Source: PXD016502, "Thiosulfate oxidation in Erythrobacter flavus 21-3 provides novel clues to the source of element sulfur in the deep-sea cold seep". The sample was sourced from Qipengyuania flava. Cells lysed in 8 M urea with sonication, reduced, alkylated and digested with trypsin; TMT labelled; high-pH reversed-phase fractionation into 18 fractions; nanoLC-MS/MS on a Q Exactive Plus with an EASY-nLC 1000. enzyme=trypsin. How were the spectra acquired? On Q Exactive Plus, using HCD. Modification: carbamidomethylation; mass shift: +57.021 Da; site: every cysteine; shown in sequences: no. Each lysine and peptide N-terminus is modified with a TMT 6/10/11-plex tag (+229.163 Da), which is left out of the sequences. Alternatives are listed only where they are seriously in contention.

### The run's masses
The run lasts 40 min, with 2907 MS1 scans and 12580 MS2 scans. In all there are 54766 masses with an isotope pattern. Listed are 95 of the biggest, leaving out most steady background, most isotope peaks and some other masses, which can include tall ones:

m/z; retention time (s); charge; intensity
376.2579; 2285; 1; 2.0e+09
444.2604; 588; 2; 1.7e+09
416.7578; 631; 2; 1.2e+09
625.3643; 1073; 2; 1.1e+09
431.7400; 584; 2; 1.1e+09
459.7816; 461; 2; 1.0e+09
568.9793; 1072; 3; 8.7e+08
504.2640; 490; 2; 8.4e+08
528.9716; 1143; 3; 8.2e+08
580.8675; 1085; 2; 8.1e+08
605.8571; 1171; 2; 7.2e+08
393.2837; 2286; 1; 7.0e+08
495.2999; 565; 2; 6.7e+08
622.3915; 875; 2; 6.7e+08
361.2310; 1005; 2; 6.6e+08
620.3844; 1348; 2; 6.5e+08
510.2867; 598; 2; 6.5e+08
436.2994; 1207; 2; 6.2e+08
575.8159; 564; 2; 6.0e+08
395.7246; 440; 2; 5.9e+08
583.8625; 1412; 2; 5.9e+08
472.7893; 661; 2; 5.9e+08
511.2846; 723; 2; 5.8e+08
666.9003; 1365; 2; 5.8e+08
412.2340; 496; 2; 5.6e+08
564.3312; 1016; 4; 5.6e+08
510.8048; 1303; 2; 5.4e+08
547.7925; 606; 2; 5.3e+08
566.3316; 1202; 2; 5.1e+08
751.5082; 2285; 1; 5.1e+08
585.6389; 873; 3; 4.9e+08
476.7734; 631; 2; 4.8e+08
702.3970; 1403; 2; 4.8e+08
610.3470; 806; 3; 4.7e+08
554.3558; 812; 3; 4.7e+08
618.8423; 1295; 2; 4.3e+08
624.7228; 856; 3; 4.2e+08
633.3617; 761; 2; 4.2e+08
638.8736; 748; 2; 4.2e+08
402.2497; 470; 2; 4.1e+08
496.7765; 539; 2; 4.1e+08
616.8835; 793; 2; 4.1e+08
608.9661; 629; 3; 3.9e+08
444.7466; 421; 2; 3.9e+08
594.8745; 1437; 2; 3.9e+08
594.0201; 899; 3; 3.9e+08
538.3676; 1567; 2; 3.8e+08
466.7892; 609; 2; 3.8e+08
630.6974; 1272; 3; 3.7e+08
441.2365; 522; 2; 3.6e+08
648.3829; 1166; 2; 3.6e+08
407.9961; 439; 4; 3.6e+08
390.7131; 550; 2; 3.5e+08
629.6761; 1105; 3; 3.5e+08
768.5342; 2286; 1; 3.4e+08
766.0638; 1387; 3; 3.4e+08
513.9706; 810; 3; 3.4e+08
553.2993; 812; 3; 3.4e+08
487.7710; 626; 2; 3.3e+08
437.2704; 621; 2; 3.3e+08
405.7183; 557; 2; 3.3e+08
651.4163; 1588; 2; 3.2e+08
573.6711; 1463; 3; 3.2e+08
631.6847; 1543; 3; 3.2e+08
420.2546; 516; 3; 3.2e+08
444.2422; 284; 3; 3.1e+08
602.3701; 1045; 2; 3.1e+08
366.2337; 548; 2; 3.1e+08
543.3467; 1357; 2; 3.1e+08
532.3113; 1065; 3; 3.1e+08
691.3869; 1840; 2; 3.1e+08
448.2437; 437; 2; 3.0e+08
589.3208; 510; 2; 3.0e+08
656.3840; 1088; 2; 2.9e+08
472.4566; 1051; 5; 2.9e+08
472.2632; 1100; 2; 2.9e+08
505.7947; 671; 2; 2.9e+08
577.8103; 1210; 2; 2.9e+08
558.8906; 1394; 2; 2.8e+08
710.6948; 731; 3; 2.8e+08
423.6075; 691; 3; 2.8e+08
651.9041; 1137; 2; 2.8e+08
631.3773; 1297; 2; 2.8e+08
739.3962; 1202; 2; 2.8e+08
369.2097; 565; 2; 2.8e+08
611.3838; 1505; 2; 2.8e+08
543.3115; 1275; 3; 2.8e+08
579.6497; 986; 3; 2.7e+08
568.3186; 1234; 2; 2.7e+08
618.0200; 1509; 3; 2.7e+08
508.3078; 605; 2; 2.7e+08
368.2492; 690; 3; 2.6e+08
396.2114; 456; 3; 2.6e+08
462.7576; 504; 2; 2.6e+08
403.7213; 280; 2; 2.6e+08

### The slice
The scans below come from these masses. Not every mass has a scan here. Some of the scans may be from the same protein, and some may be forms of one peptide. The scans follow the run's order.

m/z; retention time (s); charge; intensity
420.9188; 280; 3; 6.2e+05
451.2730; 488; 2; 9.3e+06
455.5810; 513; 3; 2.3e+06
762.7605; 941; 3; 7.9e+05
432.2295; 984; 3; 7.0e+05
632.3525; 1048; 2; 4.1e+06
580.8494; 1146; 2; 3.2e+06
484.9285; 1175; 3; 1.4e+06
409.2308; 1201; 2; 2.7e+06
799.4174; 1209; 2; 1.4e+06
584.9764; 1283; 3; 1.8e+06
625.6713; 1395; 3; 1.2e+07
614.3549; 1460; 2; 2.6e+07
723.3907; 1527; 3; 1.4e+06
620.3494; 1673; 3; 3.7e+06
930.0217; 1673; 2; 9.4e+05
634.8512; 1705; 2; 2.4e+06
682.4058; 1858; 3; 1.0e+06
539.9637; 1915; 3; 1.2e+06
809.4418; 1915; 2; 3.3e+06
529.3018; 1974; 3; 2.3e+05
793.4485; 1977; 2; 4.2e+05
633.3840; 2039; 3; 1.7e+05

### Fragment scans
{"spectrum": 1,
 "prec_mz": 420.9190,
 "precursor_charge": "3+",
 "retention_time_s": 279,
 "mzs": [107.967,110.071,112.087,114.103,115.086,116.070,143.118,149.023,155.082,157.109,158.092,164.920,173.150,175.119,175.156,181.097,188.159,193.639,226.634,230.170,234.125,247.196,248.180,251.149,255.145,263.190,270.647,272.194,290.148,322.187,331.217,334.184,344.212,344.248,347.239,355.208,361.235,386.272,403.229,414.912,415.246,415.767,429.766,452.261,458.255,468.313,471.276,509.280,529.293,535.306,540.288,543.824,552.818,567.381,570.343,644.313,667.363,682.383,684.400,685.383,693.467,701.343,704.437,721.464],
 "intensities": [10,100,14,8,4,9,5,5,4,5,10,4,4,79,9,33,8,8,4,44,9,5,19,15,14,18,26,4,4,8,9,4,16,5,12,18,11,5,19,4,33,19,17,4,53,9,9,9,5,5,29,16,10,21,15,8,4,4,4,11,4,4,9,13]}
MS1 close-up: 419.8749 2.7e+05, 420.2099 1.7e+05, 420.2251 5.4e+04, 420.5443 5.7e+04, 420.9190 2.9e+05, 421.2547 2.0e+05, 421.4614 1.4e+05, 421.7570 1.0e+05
What each peak is:
m/z 110.071: imm. H
m/z 112.087: imm. R-NH3
m/z 157.109: y1-H2O+
m/z 158.092: y1-NH3+
m/z 175.119: y1+
m/z 193.639: b1++
m/z 230.170: whole tag
m/z 251.149: int HL
m/z 270.647: y4++
m/z 290.148: y2+
m/z 361.235: b4++
m/z 386.272: b1+
m/z 403.229: y3+
m/z 414.912: precursor-H2O+++
m/z 415.246: precursor-NH3+++
m/z 429.766: b5++
m/z 468.313: b2-NH3+
m/z 535.306: b7-NH3++
m/z 540.288: y4+
m/z 543.824: b7++
m/z 567.381: b3-NH3+
m/z 693.467: a4+
m/z 704.437: b4-NH3+
m/z 721.464: b4+
Candidates: {"RVVHHLDR": "98%"}

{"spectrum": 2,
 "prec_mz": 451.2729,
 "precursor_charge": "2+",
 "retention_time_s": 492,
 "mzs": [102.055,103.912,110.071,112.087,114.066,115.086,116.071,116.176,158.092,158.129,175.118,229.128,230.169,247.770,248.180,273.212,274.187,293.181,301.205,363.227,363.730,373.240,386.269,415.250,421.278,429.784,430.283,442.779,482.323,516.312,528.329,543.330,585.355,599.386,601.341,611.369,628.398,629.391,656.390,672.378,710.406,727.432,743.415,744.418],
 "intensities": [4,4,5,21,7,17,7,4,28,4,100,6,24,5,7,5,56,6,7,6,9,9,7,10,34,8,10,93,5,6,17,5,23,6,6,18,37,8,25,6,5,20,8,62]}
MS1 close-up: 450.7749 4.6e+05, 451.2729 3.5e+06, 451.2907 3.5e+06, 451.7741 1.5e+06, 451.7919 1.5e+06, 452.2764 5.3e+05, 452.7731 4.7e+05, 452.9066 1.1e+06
What each peak is:
m/z 112.087: imm. R-NH3
m/z 158.092: y1-NH3+
m/z 175.118: y1+
m/z 229.128: y2-NH3+
m/z 230.169: whole tag
m/z 273.212: a1+
m/z 301.205: b1+
m/z 415.250: b2+
m/z 528.329: b3+
m/z 585.355: b4+
m/z 601.341: y6+
m/z 628.398: a5+
m/z 656.390: b5+
m/z 710.406: b6-NH3+
m/z 727.432: b6+
Candidates: {"ANIGAAR": "90%"}

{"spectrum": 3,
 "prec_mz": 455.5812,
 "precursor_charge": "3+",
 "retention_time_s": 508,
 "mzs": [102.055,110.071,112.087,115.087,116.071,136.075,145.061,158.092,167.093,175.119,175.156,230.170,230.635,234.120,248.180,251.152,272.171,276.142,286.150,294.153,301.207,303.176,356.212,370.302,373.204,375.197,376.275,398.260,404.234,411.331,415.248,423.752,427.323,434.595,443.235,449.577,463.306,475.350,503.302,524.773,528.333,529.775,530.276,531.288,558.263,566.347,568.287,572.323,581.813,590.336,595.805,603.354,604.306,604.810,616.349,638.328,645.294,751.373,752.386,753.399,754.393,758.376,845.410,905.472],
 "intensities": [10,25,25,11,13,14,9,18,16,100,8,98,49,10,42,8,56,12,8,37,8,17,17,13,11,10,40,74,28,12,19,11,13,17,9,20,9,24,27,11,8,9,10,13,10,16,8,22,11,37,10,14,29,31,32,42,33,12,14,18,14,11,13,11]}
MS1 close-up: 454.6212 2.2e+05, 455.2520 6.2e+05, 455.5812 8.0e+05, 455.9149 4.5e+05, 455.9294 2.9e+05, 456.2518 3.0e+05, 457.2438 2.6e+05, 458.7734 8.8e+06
What each peak is:
m/z 102.055: imm. E
m/z 112.087: imm. R-NH3
m/z 158.092: y1-NH3+
m/z 175.119: y1+
m/z 230.170: whole tag
m/z 230.635: y3++
m/z 286.150: y2-H2O+
m/z 404.234: b2+
m/z 443.235: y3-NH3+
m/z 449.577: precursor-H2O+++
m/z 503.302: b3+
m/z 524.773: y9++
m/z 531.288: b8++
m/z 558.263: y4-NH3+
m/z 572.323: b4-H2O+
m/z 590.336: b4+
m/z 645.294: y5-NH3+
m/z 758.376: y6-NH3+
m/z 845.410: y7-NH3+
m/z 905.472: b7+
Candidates: {"SSVSLSDRER": "99%"}

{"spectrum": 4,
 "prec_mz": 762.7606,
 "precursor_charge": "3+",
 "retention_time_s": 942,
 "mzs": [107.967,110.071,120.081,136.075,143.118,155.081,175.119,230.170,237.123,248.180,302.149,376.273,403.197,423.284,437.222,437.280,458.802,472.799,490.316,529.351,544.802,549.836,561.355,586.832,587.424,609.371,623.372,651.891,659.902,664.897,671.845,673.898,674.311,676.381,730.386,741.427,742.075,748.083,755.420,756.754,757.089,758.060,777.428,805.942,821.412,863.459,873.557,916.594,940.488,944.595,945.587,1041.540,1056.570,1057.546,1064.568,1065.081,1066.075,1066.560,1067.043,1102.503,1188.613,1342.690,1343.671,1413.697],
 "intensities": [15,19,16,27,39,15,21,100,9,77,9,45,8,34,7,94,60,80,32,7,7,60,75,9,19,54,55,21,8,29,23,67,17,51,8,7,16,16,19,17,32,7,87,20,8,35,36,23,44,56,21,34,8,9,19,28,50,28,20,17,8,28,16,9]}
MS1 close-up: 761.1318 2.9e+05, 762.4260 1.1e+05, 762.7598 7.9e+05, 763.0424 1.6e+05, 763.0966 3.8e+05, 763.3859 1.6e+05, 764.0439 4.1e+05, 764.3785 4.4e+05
What each peak is:
m/z 120.081: imm. F
m/z 136.075: imm. Y
m/z 155.081: int PG
m/z 230.170: whole tag
m/z 302.149: int PGF
m/z 376.273: y1+
m/z 403.197: int PGFT
m/z 437.280: b4++
m/z 472.799: b5++
m/z 490.316: y2+
m/z 549.836: b7++
m/z 561.355: y3+
m/z 587.424: b1+
m/z 623.372: b8++
m/z 664.897: b9-H2O++
m/z 671.845: y10++
m/z 673.898: b9++
m/z 676.381: y4+
m/z 755.420: b10++
m/z 756.754: precursor-H2O+++
m/z 757.089: precursor-NH3+++
m/z 777.428: y5+
m/z 805.942: b11++
m/z 863.459: b12++
m/z 873.557: b4+
m/z 916.594: a5+
m/z 940.488: y6+
m/z 944.595: b5+
m/z 1041.540: y7+
m/z 1188.613: y8+
m/z 1342.690: y10+
m/z 1413.697: y11+
Candidates: {"KTGQAPGFTYTDANK": "99%"}

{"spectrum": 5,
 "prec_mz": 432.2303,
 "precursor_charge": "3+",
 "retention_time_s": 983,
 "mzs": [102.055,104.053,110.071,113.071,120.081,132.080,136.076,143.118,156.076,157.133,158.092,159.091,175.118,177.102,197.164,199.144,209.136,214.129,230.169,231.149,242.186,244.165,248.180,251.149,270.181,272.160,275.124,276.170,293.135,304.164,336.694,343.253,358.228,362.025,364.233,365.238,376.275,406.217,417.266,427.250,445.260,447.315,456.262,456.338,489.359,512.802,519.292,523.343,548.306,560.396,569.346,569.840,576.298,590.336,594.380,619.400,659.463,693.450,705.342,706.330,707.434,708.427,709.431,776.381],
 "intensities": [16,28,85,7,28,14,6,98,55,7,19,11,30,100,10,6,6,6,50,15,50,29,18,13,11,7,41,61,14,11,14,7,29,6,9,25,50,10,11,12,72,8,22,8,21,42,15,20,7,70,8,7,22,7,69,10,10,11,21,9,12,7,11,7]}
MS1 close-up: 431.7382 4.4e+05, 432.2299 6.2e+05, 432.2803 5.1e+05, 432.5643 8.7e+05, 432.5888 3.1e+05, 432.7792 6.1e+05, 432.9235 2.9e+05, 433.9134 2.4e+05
What each peak is:
m/z 102.055: imm. E
m/z 104.053: imm. M
m/z 110.071: imm. H
m/z 156.076: y1+
m/z 230.169: whole tag
m/z 275.124: y2-H2O+
m/z 293.135: y2+
m/z 358.228: b1+
m/z 364.233: int LIH
m/z 406.217: y3+
m/z 417.266: a2+
m/z 427.250: b2-H2O+
m/z 445.260: b2+
m/z 548.306: a3+
m/z 576.298: b3+
m/z 590.336: y5+
m/z 705.342: b4+
m/z 776.381: b5+
Candidates: {"QSMEALIHH": "99%"}

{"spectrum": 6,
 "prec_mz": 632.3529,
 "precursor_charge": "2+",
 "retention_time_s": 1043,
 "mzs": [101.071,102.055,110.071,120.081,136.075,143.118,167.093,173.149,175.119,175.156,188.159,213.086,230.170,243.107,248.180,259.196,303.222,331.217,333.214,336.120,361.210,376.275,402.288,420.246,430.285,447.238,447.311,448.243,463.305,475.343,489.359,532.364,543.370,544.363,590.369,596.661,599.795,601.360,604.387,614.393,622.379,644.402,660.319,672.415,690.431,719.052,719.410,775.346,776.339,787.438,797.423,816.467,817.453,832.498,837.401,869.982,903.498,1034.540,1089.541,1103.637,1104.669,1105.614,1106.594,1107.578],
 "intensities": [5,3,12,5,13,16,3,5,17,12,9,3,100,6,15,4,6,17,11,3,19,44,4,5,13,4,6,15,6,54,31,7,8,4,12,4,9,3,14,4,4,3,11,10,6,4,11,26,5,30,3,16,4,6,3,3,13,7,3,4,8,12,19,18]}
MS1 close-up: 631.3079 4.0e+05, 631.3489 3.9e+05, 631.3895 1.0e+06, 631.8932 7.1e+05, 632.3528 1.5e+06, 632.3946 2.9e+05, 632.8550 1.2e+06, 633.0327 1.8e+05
What each peak is:
m/z 230.170: whole tag
m/z 333.214: a1+
m/z 361.210: b1+
m/z 376.275: y1+
m/z 420.246: a2+
m/z 448.243: b2+
m/z 489.359: y2+
m/z 604.387: y3+
m/z 660.319: b4+
m/z 719.410: y4+
m/z 775.346: b5+
m/z 816.467: y5+
m/z 903.498: y6+
Candidates: {"MSPDDLK": "99%"}

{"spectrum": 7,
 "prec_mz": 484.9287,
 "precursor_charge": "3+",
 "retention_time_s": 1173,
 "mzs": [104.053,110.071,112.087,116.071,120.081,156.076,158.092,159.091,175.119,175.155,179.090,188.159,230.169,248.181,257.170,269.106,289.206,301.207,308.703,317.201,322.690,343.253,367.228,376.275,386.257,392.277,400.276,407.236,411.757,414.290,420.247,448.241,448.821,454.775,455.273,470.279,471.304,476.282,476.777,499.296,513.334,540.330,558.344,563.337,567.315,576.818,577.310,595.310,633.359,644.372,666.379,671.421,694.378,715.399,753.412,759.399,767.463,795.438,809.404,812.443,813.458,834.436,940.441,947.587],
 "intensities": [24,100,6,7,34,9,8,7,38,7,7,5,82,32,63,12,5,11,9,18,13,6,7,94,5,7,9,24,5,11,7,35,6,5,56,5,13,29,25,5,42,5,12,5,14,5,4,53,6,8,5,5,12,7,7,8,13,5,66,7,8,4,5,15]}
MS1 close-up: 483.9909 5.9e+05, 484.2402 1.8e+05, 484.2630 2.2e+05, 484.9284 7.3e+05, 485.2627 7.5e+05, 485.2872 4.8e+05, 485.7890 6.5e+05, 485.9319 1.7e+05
What each peak is:
m/z 104.053: imm. M
m/z 110.071: imm. H
m/z 120.081: imm. F
m/z 230.169: whole tag
m/z 257.170: y2++
m/z 269.106: int MH
m/z 289.206: a1+
m/z 317.201: b1+
m/z 322.690: y3++
m/z 376.275: y1+
m/z 420.247: a2+
m/z 448.241: b2+
m/z 513.334: y2+
m/z 567.315: a3+
m/z 595.310: b3+
m/z 644.372: y3+
m/z 666.379: a4+
m/z 694.378: b4+
m/z 759.399: y4+
m/z 809.404: b5+
m/z 940.441: b6+
Candidates: {"SMFVDMHK": "99%"}

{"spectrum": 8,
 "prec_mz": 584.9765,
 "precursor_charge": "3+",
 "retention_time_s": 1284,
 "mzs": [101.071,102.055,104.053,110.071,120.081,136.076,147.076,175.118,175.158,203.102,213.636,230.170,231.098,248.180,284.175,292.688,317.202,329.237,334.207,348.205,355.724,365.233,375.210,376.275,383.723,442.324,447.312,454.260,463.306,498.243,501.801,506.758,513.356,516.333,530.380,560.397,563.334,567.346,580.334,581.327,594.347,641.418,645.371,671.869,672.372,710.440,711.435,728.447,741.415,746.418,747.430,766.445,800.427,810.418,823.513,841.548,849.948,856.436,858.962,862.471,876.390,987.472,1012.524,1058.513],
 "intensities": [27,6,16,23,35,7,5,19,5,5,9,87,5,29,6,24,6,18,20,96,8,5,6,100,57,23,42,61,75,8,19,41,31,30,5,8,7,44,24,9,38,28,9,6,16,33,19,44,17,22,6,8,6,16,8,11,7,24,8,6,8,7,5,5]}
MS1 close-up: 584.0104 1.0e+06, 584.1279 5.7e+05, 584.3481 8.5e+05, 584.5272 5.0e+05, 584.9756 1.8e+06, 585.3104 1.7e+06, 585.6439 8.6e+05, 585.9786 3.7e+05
What each peak is:
m/z 101.071: imm. Q
m/z 104.053: imm. M
m/z 110.071: imm. H
m/z 120.081: imm. F
m/z 230.170: whole tag
m/z 284.175: b3++
m/z 317.202: b1+
m/z 348.205: b4++
m/z 375.210: b5-NH3++
m/z 376.275: y1+
m/z 383.723: b5++
m/z 454.260: b2+
m/z 463.306: y2+
m/z 498.243: b7-NH3++
m/z 506.758: b7++
m/z 567.346: b3+
m/z 594.347: y3+
m/z 741.415: y4+
m/z 766.445: b5+
m/z 856.436: y5+
m/z 987.472: y6+
m/z 1058.513: y7+
Candidates: {"SHLQAMDFMSK": "99%"}

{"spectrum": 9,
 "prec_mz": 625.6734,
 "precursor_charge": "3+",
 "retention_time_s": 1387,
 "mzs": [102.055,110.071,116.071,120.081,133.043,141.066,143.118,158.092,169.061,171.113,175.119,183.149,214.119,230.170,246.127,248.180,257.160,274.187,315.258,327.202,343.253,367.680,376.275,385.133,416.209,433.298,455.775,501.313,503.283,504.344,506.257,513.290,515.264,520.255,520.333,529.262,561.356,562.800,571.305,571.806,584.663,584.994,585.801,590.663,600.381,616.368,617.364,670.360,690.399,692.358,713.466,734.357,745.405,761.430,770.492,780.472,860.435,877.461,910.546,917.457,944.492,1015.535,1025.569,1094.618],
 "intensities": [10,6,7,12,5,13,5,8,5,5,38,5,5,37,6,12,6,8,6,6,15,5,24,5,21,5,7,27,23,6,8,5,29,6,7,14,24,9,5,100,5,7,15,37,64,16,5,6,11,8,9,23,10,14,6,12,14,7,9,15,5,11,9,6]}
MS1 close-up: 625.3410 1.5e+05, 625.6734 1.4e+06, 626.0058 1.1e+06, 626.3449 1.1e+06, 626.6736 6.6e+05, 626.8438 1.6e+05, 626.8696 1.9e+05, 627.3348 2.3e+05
What each peak is:
m/z 102.055: imm. E
m/z 230.170: whole tag
m/z 315.258: a1+
m/z 343.253: b1+
m/z 376.275: y1+
m/z 561.356: y3+
m/z 670.360: b4-CH4SO+
m/z 690.399: y4+
m/z 734.357: b4+
m/z 761.430: y5+
m/z 944.492: b6+
m/z 1015.535: b7+
Candidates: {"LEM(ox)DPLAVAEGQK": "90%"}

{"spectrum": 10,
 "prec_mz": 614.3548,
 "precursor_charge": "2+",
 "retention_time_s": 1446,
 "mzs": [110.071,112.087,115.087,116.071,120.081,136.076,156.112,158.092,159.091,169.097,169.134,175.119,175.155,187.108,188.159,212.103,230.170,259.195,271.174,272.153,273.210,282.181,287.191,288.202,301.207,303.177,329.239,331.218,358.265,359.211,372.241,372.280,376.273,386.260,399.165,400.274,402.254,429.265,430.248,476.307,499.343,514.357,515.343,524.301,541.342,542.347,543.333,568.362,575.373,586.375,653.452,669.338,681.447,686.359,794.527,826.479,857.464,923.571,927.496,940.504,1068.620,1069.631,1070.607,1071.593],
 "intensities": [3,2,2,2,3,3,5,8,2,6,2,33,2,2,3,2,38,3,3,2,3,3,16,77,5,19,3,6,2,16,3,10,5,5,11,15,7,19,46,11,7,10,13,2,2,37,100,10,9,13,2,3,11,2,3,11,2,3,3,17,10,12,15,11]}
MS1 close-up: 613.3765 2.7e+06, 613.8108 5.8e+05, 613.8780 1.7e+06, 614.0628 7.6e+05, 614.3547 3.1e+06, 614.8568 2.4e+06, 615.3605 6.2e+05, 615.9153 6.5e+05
What each peak is:
m/z 112.087: imm. R-NH3
m/z 158.092: y1-NH3+
m/z 159.091: imm. W
m/z 175.119: y1+
m/z 230.170: whole tag
m/z 271.174: y2-NH3+
m/z 273.210: a1+
m/z 288.202: y2+
m/z 301.207: b1+
m/z 372.241: b2+
m/z 399.165: int PWD
m/z 429.265: b3+
m/z 542.347: b4+
m/z 669.338: y5-NH3+
m/z 686.359: y5+
m/z 927.496: y8+
m/z 940.504: b7+
Candidates: {"AAGIPWDLR": "99%"}

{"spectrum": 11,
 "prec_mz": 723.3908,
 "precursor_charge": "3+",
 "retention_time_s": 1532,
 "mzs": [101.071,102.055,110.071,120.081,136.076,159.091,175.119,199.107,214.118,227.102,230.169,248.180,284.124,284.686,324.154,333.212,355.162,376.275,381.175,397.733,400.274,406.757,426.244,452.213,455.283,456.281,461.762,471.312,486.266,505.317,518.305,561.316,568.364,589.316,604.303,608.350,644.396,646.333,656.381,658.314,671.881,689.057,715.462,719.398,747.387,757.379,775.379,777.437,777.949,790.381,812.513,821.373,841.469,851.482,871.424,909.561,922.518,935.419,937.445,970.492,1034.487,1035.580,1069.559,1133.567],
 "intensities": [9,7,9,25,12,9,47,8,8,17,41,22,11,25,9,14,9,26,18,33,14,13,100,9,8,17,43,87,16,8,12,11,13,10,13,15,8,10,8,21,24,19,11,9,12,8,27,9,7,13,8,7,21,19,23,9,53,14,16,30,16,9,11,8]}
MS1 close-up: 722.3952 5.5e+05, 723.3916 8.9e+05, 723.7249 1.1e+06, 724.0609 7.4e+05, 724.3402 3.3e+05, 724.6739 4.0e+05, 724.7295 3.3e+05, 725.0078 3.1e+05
What each peak is:
m/z 102.055: imm. E
m/z 175.119: y1+
m/z 230.169: whole tag
m/z 284.124: int PEG
m/z 324.154: int PPE
m/z 355.162: int PEGA
m/z 381.175: int PPEG
m/z 400.274: b2+
m/z 452.213: int PPEGA
m/z 471.312: b3+
m/z 486.266: y4-CH4SO+
m/z 568.364: b4+
m/z 658.314: y6-CH4SO+
m/z 757.379: y7-CH4SO+
m/z 821.373: y7+
m/z 851.482: b7+
m/z 871.424: y8-CH4SO+
m/z 922.518: b8+
m/z 935.419: y8+
m/z 970.492: y9-CH4SO+
m/z 1034.487: y9+
m/z 1069.559: y10-CH4SO+
m/z 1133.567: y10+
Candidates: {"AVAPPEGALVVNVGDM(ox)LDR": "99%"}

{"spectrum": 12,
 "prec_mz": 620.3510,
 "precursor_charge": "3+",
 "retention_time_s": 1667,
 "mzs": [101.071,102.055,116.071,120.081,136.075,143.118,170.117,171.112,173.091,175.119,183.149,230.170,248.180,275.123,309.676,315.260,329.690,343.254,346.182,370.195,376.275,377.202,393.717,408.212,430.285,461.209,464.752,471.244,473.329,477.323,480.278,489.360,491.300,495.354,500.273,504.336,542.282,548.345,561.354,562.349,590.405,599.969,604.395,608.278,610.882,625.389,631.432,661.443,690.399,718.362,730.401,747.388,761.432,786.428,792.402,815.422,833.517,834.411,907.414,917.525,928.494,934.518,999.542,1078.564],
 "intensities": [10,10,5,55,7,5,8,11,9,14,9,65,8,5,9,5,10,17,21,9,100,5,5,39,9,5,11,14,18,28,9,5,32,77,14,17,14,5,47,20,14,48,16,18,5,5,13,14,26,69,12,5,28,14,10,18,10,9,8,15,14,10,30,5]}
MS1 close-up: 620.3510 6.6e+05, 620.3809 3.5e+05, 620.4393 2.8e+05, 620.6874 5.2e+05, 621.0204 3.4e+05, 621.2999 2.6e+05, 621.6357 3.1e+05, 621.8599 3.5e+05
Relative to scan 9, the neutral mass is about 15.97 Da lighter. Shared peaks include that scan's b1+, y1+, y3+, y4+ and y5+.
What each peak is:
m/z 101.071: imm. Q
m/z 102.055: imm. E
m/z 230.170: whole tag
m/z 315.260: a1+
m/z 343.254: b1+
m/z 376.275: y1+
m/z 504.336: y2+
m/z 561.354: y3+
m/z 690.399: y4+
m/z 718.362: b4+
m/z 761.432: y5+
m/z 815.422: b5+
m/z 928.494: b6+
m/z 999.542: b7+
Candidates: {"LEMDPLAVAEGQK": "99%"}

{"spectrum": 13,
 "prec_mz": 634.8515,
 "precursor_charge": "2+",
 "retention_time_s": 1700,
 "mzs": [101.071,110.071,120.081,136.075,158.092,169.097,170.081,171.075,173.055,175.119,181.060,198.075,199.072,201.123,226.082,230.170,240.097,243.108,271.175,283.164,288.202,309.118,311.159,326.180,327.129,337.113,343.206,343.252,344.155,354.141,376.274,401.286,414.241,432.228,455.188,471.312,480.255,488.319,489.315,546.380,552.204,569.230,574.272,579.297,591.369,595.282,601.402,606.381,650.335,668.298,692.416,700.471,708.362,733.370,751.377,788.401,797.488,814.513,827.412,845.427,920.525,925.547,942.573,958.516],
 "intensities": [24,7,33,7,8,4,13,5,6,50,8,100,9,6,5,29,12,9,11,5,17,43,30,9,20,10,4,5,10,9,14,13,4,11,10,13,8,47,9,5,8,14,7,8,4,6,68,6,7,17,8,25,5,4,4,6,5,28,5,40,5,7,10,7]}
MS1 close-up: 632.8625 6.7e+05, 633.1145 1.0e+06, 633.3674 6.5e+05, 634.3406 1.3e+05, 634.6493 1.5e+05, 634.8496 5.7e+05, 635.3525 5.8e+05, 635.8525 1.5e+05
What each peak is: nothing assigned
Candidates: unknown

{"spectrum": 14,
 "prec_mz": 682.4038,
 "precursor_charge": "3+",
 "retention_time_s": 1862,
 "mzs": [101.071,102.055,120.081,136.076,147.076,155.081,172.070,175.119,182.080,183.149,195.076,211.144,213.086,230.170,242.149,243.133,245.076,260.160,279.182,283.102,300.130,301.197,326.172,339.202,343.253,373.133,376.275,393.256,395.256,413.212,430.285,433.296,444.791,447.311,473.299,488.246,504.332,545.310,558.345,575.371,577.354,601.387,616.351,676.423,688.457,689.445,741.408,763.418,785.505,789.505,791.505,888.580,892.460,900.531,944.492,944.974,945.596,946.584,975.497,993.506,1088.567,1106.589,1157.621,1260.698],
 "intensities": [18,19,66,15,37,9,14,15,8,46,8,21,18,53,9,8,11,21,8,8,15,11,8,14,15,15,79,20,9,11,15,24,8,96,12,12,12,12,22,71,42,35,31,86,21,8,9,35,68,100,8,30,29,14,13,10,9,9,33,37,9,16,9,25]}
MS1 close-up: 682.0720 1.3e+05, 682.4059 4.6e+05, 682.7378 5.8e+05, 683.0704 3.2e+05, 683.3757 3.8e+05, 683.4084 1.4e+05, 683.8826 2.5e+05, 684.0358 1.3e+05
What each peak is:
m/z 101.071: imm. Q
m/z 102.055: imm. E
m/z 120.081: imm. F
m/z 183.149: int PL-CO
m/z 211.144: int PL
m/z 213.086: int DP
m/z 230.170: whole tag
m/z 242.149: int LQ
m/z 245.076: int ED
m/z 326.172: int DPL
m/z 339.202: int PLQ
m/z 343.253: b1+
m/z 373.133: int GAED
m/z 376.275: y1+
m/z 393.256: y5++
m/z 430.285: b2+
m/z 447.311: y2+
m/z 558.345: y3-NH3+
m/z 575.371: y3+
m/z 577.354: b3+
m/z 676.423: b4+
m/z 688.457: y4+
m/z 785.505: y5+
m/z 789.505: b5+
m/z 888.580: b6+
m/z 900.531: y6+
m/z 945.596: b7+
m/z 1157.621: y9+
m/z 1260.698: b10+
Candidates: {"LSFVLVGAEDPLQAK": "99%"}

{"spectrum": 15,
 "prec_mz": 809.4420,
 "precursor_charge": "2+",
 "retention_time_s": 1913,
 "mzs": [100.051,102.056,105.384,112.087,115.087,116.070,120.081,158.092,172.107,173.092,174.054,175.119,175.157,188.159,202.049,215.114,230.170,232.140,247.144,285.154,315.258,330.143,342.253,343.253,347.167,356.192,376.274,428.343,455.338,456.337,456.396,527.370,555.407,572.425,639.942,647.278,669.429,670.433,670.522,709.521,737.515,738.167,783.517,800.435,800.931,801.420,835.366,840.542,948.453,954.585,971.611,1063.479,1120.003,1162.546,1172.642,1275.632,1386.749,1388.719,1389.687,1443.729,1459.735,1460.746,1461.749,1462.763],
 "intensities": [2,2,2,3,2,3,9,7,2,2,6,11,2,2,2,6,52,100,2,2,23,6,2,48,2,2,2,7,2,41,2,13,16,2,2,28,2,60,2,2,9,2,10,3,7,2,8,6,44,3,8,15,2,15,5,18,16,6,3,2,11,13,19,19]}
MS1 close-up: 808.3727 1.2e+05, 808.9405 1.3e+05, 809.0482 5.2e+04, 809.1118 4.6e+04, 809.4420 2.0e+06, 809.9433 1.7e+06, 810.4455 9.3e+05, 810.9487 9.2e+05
What each peak is:
m/z 112.087: imm. R-NH3
m/z 158.092: y1-NH3+
m/z 175.119: y1+
m/z 215.114: y2-NH3+
m/z 230.170: whole tag
m/z 232.140: y2+
m/z 285.154: int IGN
m/z 315.258: a1+
m/z 330.143: y3-NH3+
m/z 343.253: b1+
m/z 347.167: y3+
m/z 428.343: a2+
m/z 456.337: b2+
m/z 555.407: b3+
m/z 647.278: y5-NH3+
m/z 670.433: b4+
m/z 783.517: b5+
m/z 800.435: precursor-H2O++
m/z 800.931: precursor-NH3++
m/z 835.366: y7+
m/z 840.542: b6+
m/z 948.453: y8+
m/z 954.585: b7+
m/z 1063.479: y9+
m/z 1162.546: y10+
m/z 1172.642: b8+
m/z 1275.632: y11+
m/z 1386.749: b10+
Candidates: {"LLVDIGNW(diox)VDGR": "90%"}

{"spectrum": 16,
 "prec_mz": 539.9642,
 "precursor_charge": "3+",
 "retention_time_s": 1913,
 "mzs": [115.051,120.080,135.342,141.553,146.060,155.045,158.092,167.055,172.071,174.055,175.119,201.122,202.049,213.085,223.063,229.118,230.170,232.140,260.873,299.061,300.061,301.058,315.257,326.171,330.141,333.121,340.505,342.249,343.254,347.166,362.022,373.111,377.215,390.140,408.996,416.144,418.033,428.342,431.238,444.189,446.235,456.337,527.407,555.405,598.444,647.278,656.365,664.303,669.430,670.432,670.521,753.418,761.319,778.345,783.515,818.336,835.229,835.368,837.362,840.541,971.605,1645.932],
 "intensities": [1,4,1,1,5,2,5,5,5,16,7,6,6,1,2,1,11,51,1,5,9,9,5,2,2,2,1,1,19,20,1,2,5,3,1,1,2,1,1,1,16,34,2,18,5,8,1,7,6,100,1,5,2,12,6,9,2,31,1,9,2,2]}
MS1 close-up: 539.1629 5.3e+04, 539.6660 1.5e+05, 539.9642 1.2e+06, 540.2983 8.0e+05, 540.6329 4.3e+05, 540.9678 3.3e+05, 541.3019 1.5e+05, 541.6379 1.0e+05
The same neutral mass as scan 15, in a different charge state and at about the same time. Recurring here: that scan's b3+, b4+, b5+, b6+, y1+, y2+, y3+ and y7+.
What each peak is:
m/z 158.092: y1-NH3+
m/z 172.071: int GN
m/z 175.119: y1+
m/z 201.122: int DI-CO
m/z 229.118: int DI
m/z 230.170: whole tag
m/z 232.140: y2+
m/z 315.257: a1+
m/z 330.141: y3-NH3+
m/z 333.121: int NW(diox)
m/z 343.254: b1+
m/z 347.166: y3+
m/z 390.140: int GNW(diox)
m/z 428.342: a2+
m/z 446.235: y4+
m/z 456.337: b2+
m/z 527.407: a3+
m/z 555.405: b3+
m/z 647.278: y5-NH3+
m/z 664.303: y5+
m/z 670.432: b4+
m/z 761.319: y6-NH3+
m/z 778.345: y6+
m/z 783.515: b5+
m/z 818.336: y7-NH3+
m/z 835.368: y7+
m/z 840.541: b6+
Candidates: {"LLVDIGNW(diox)VDGR": "90%"}

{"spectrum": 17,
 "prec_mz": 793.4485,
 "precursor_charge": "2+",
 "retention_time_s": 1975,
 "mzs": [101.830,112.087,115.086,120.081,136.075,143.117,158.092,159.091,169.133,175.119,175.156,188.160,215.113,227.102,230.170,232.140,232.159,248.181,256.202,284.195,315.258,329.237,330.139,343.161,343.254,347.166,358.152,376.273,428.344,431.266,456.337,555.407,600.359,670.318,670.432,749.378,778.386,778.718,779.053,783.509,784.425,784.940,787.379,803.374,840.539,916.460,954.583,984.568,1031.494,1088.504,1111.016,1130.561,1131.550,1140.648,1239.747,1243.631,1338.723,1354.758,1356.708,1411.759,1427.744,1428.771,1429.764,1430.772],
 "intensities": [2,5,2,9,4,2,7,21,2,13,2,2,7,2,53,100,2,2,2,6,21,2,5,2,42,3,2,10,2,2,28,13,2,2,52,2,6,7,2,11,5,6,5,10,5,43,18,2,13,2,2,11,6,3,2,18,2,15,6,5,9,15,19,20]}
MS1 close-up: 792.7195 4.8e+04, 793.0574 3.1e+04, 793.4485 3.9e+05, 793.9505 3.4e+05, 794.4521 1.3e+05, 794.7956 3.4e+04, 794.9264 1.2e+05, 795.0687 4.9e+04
Compared with scan 15, the neutral mass is about 31.99 Da lighter. Shared peaks include that scan's b3+, b4+, b5+, b6+, b7+, y1+, y2+ and y3+. Moved by the same mass: scan 15's b8+ to 1140.648, b10+ to 1354.758, y7+ to 803.374, y8+ to 916.460, y9+ to 1031.494.
What each peak is:
m/z 112.087: imm. R-NH3
m/z 158.092: y1-NH3+
m/z 159.091: imm. W
m/z 175.119: y1+
m/z 215.113: y2-NH3+
m/z 230.170: whole tag
m/z 232.140: y2+
m/z 315.258: a1+
m/z 330.139: y3-NH3+
m/z 343.254: b1+
m/z 347.166: y3+
m/z 358.152: int GNW
m/z 428.344: a2+
m/z 456.337: b2+
m/z 555.407: b3+
m/z 670.432: b4+
m/z 783.509: b5+
m/z 784.940: precursor-NH3++
m/z 803.374: y7+
m/z 840.539: b6+
m/z 916.460: y8+
m/z 954.583: b7+
m/z 1031.494: y9+
m/z 1130.561: y10+
m/z 1140.648: b8+
m/z 1239.747: b9+
m/z 1243.631: y11+
m/z 1354.758: b10+
m/z 1411.759: b11+
Candidates: {"LLVDIGNWVDGR": "99%"}

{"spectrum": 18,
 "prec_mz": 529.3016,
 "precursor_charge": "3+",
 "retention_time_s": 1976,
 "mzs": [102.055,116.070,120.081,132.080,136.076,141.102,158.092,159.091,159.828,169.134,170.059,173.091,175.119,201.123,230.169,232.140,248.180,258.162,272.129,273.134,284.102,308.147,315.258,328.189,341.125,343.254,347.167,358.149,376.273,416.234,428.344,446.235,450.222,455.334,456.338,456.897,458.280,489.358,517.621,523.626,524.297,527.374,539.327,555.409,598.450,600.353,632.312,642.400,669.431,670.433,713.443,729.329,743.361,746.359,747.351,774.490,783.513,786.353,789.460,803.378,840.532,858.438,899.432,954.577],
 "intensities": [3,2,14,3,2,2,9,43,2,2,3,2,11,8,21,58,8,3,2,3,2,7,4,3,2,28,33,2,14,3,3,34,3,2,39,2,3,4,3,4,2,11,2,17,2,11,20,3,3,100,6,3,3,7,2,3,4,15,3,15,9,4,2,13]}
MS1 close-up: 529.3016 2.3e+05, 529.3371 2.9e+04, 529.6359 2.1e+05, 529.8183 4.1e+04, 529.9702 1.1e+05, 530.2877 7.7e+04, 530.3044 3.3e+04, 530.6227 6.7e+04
The same neutral mass as scan 17, in a different charge state and at about the same time. Recurring here: that scan's b4+, b5+, b6+, b7+, y1+, y2+, y3+ and y7+.
What each peak is:
m/z 158.092: y1-NH3+
m/z 159.091: imm. W
m/z 175.119: y1+
m/z 230.169: whole tag
m/z 232.140: y2+
m/z 308.147: y5-NH3++
m/z 315.258: a1+
m/z 343.254: b1+
m/z 347.167: y3+
m/z 358.149: int GNW
m/z 428.344: a2+
m/z 446.235: y4+
m/z 450.222: y8-NH3++
m/z 456.338: b2+
m/z 523.626: precursor-NH3+++
m/z 555.409: b3+
m/z 632.312: y5+
m/z 670.433: b4+
m/z 729.329: y6-NH3+
m/z 746.359: y6+
m/z 783.513: b5+
m/z 786.353: y7-NH3+
m/z 803.378: y7+
m/z 840.532: b6+
m/z 899.432: y8-NH3+
m/z 954.577: b7+
Candidates: {"LLVDIGNWVDGR": "99%"}

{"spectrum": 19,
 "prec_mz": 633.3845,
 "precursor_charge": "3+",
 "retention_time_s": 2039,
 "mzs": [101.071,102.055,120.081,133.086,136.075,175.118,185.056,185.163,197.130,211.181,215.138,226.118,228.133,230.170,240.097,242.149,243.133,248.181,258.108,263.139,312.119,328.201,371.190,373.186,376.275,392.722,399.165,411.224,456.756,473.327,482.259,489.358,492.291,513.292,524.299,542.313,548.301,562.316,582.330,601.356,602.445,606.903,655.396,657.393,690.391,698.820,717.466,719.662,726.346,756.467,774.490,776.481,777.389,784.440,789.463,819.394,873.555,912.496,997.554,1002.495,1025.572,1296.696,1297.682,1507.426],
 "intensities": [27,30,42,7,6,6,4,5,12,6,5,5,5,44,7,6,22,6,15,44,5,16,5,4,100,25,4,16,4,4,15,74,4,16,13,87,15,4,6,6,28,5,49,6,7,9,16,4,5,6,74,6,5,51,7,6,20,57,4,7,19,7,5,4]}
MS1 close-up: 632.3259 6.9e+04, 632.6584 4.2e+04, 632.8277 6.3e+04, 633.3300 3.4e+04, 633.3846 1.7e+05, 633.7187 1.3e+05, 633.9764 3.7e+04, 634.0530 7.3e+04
What each peak is: nothing assigned
Candidates: no peptide assigned

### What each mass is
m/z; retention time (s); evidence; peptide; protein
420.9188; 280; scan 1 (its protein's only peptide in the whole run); RVVHHLDR; Double-strand break repair protein AddB (A0A3T1CI52) (rests on one peptide)
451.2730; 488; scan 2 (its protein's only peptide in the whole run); ANIGAAR; AdeC/adeK/oprM family multidrug efflux complex outer membrane factor (A0A3T1CGA8) (rests on one peptide)
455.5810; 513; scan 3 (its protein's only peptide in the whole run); SSVSLSDRER; LuxR family transcriptional regulator (A0A3T1CIP9) (rests on one peptide)
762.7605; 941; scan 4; KTGQAPGFTYTDANK; CYCS of Equus caballus, a contaminant
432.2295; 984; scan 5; QSMEALIHH; nuoD
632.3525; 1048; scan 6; MSPDDLK; apt
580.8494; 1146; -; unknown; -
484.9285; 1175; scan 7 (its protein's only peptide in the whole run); SMFVDMHK; Oxygen-insensitive NAD(P)H-dependent nitroreductase NfsB (A0A3T1CHX7) (rests on one peptide)
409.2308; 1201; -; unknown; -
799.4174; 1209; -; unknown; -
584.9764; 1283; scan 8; SHLQAMDFMSK; nuoD
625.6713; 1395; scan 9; LEM(ox)DPLAVAEGQK; apt
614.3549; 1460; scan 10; AAGIPWDLR; nuoD
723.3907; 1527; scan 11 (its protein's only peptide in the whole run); AVAPPEGALVVNVGDM(ox)LDR; 2-oxoglutarate-dependent ethylene/succinate-forming enzyme (A0A3T1CLJ0) (rests on one peptide)
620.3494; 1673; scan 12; LEMDPLAVAEGQK; apt
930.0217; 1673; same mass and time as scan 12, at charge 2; LEMDPLAVAEGQK; apt
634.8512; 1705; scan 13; unknown; -
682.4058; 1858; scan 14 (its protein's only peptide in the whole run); LSFVLVGAEDPLQAK; ABC transporter permease (A0A3T1CKX8) (rests on one peptide)
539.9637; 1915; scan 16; LLVDIGNW(diox)VDGR; nuoD
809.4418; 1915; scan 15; LLVDIGNW(diox)VDGR; nuoD
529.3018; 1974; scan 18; LLVDIGNWVDGR; nuoD
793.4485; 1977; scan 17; LLVDIGNWVDGR; nuoD
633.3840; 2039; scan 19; unknown; -

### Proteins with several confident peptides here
- Scans 5, 8, 10, 15, 16, 17 and 18: 4 peptides of NADH-quinone oxidoreductase subunit D (nuoD, A0A222EU92, Qipengyuania flava). These scans cover residues 181-192, 237-245, 315-323 and 372-382 of its 405 residues.
- Scans 6, 9 and 12: 2 peptides of Adenine phosphoribosyltransferase (apt, A0A3T1CEM5, Qipengyuania flava). These scans cover residues 1-7 and 102-114 of its 176 residues.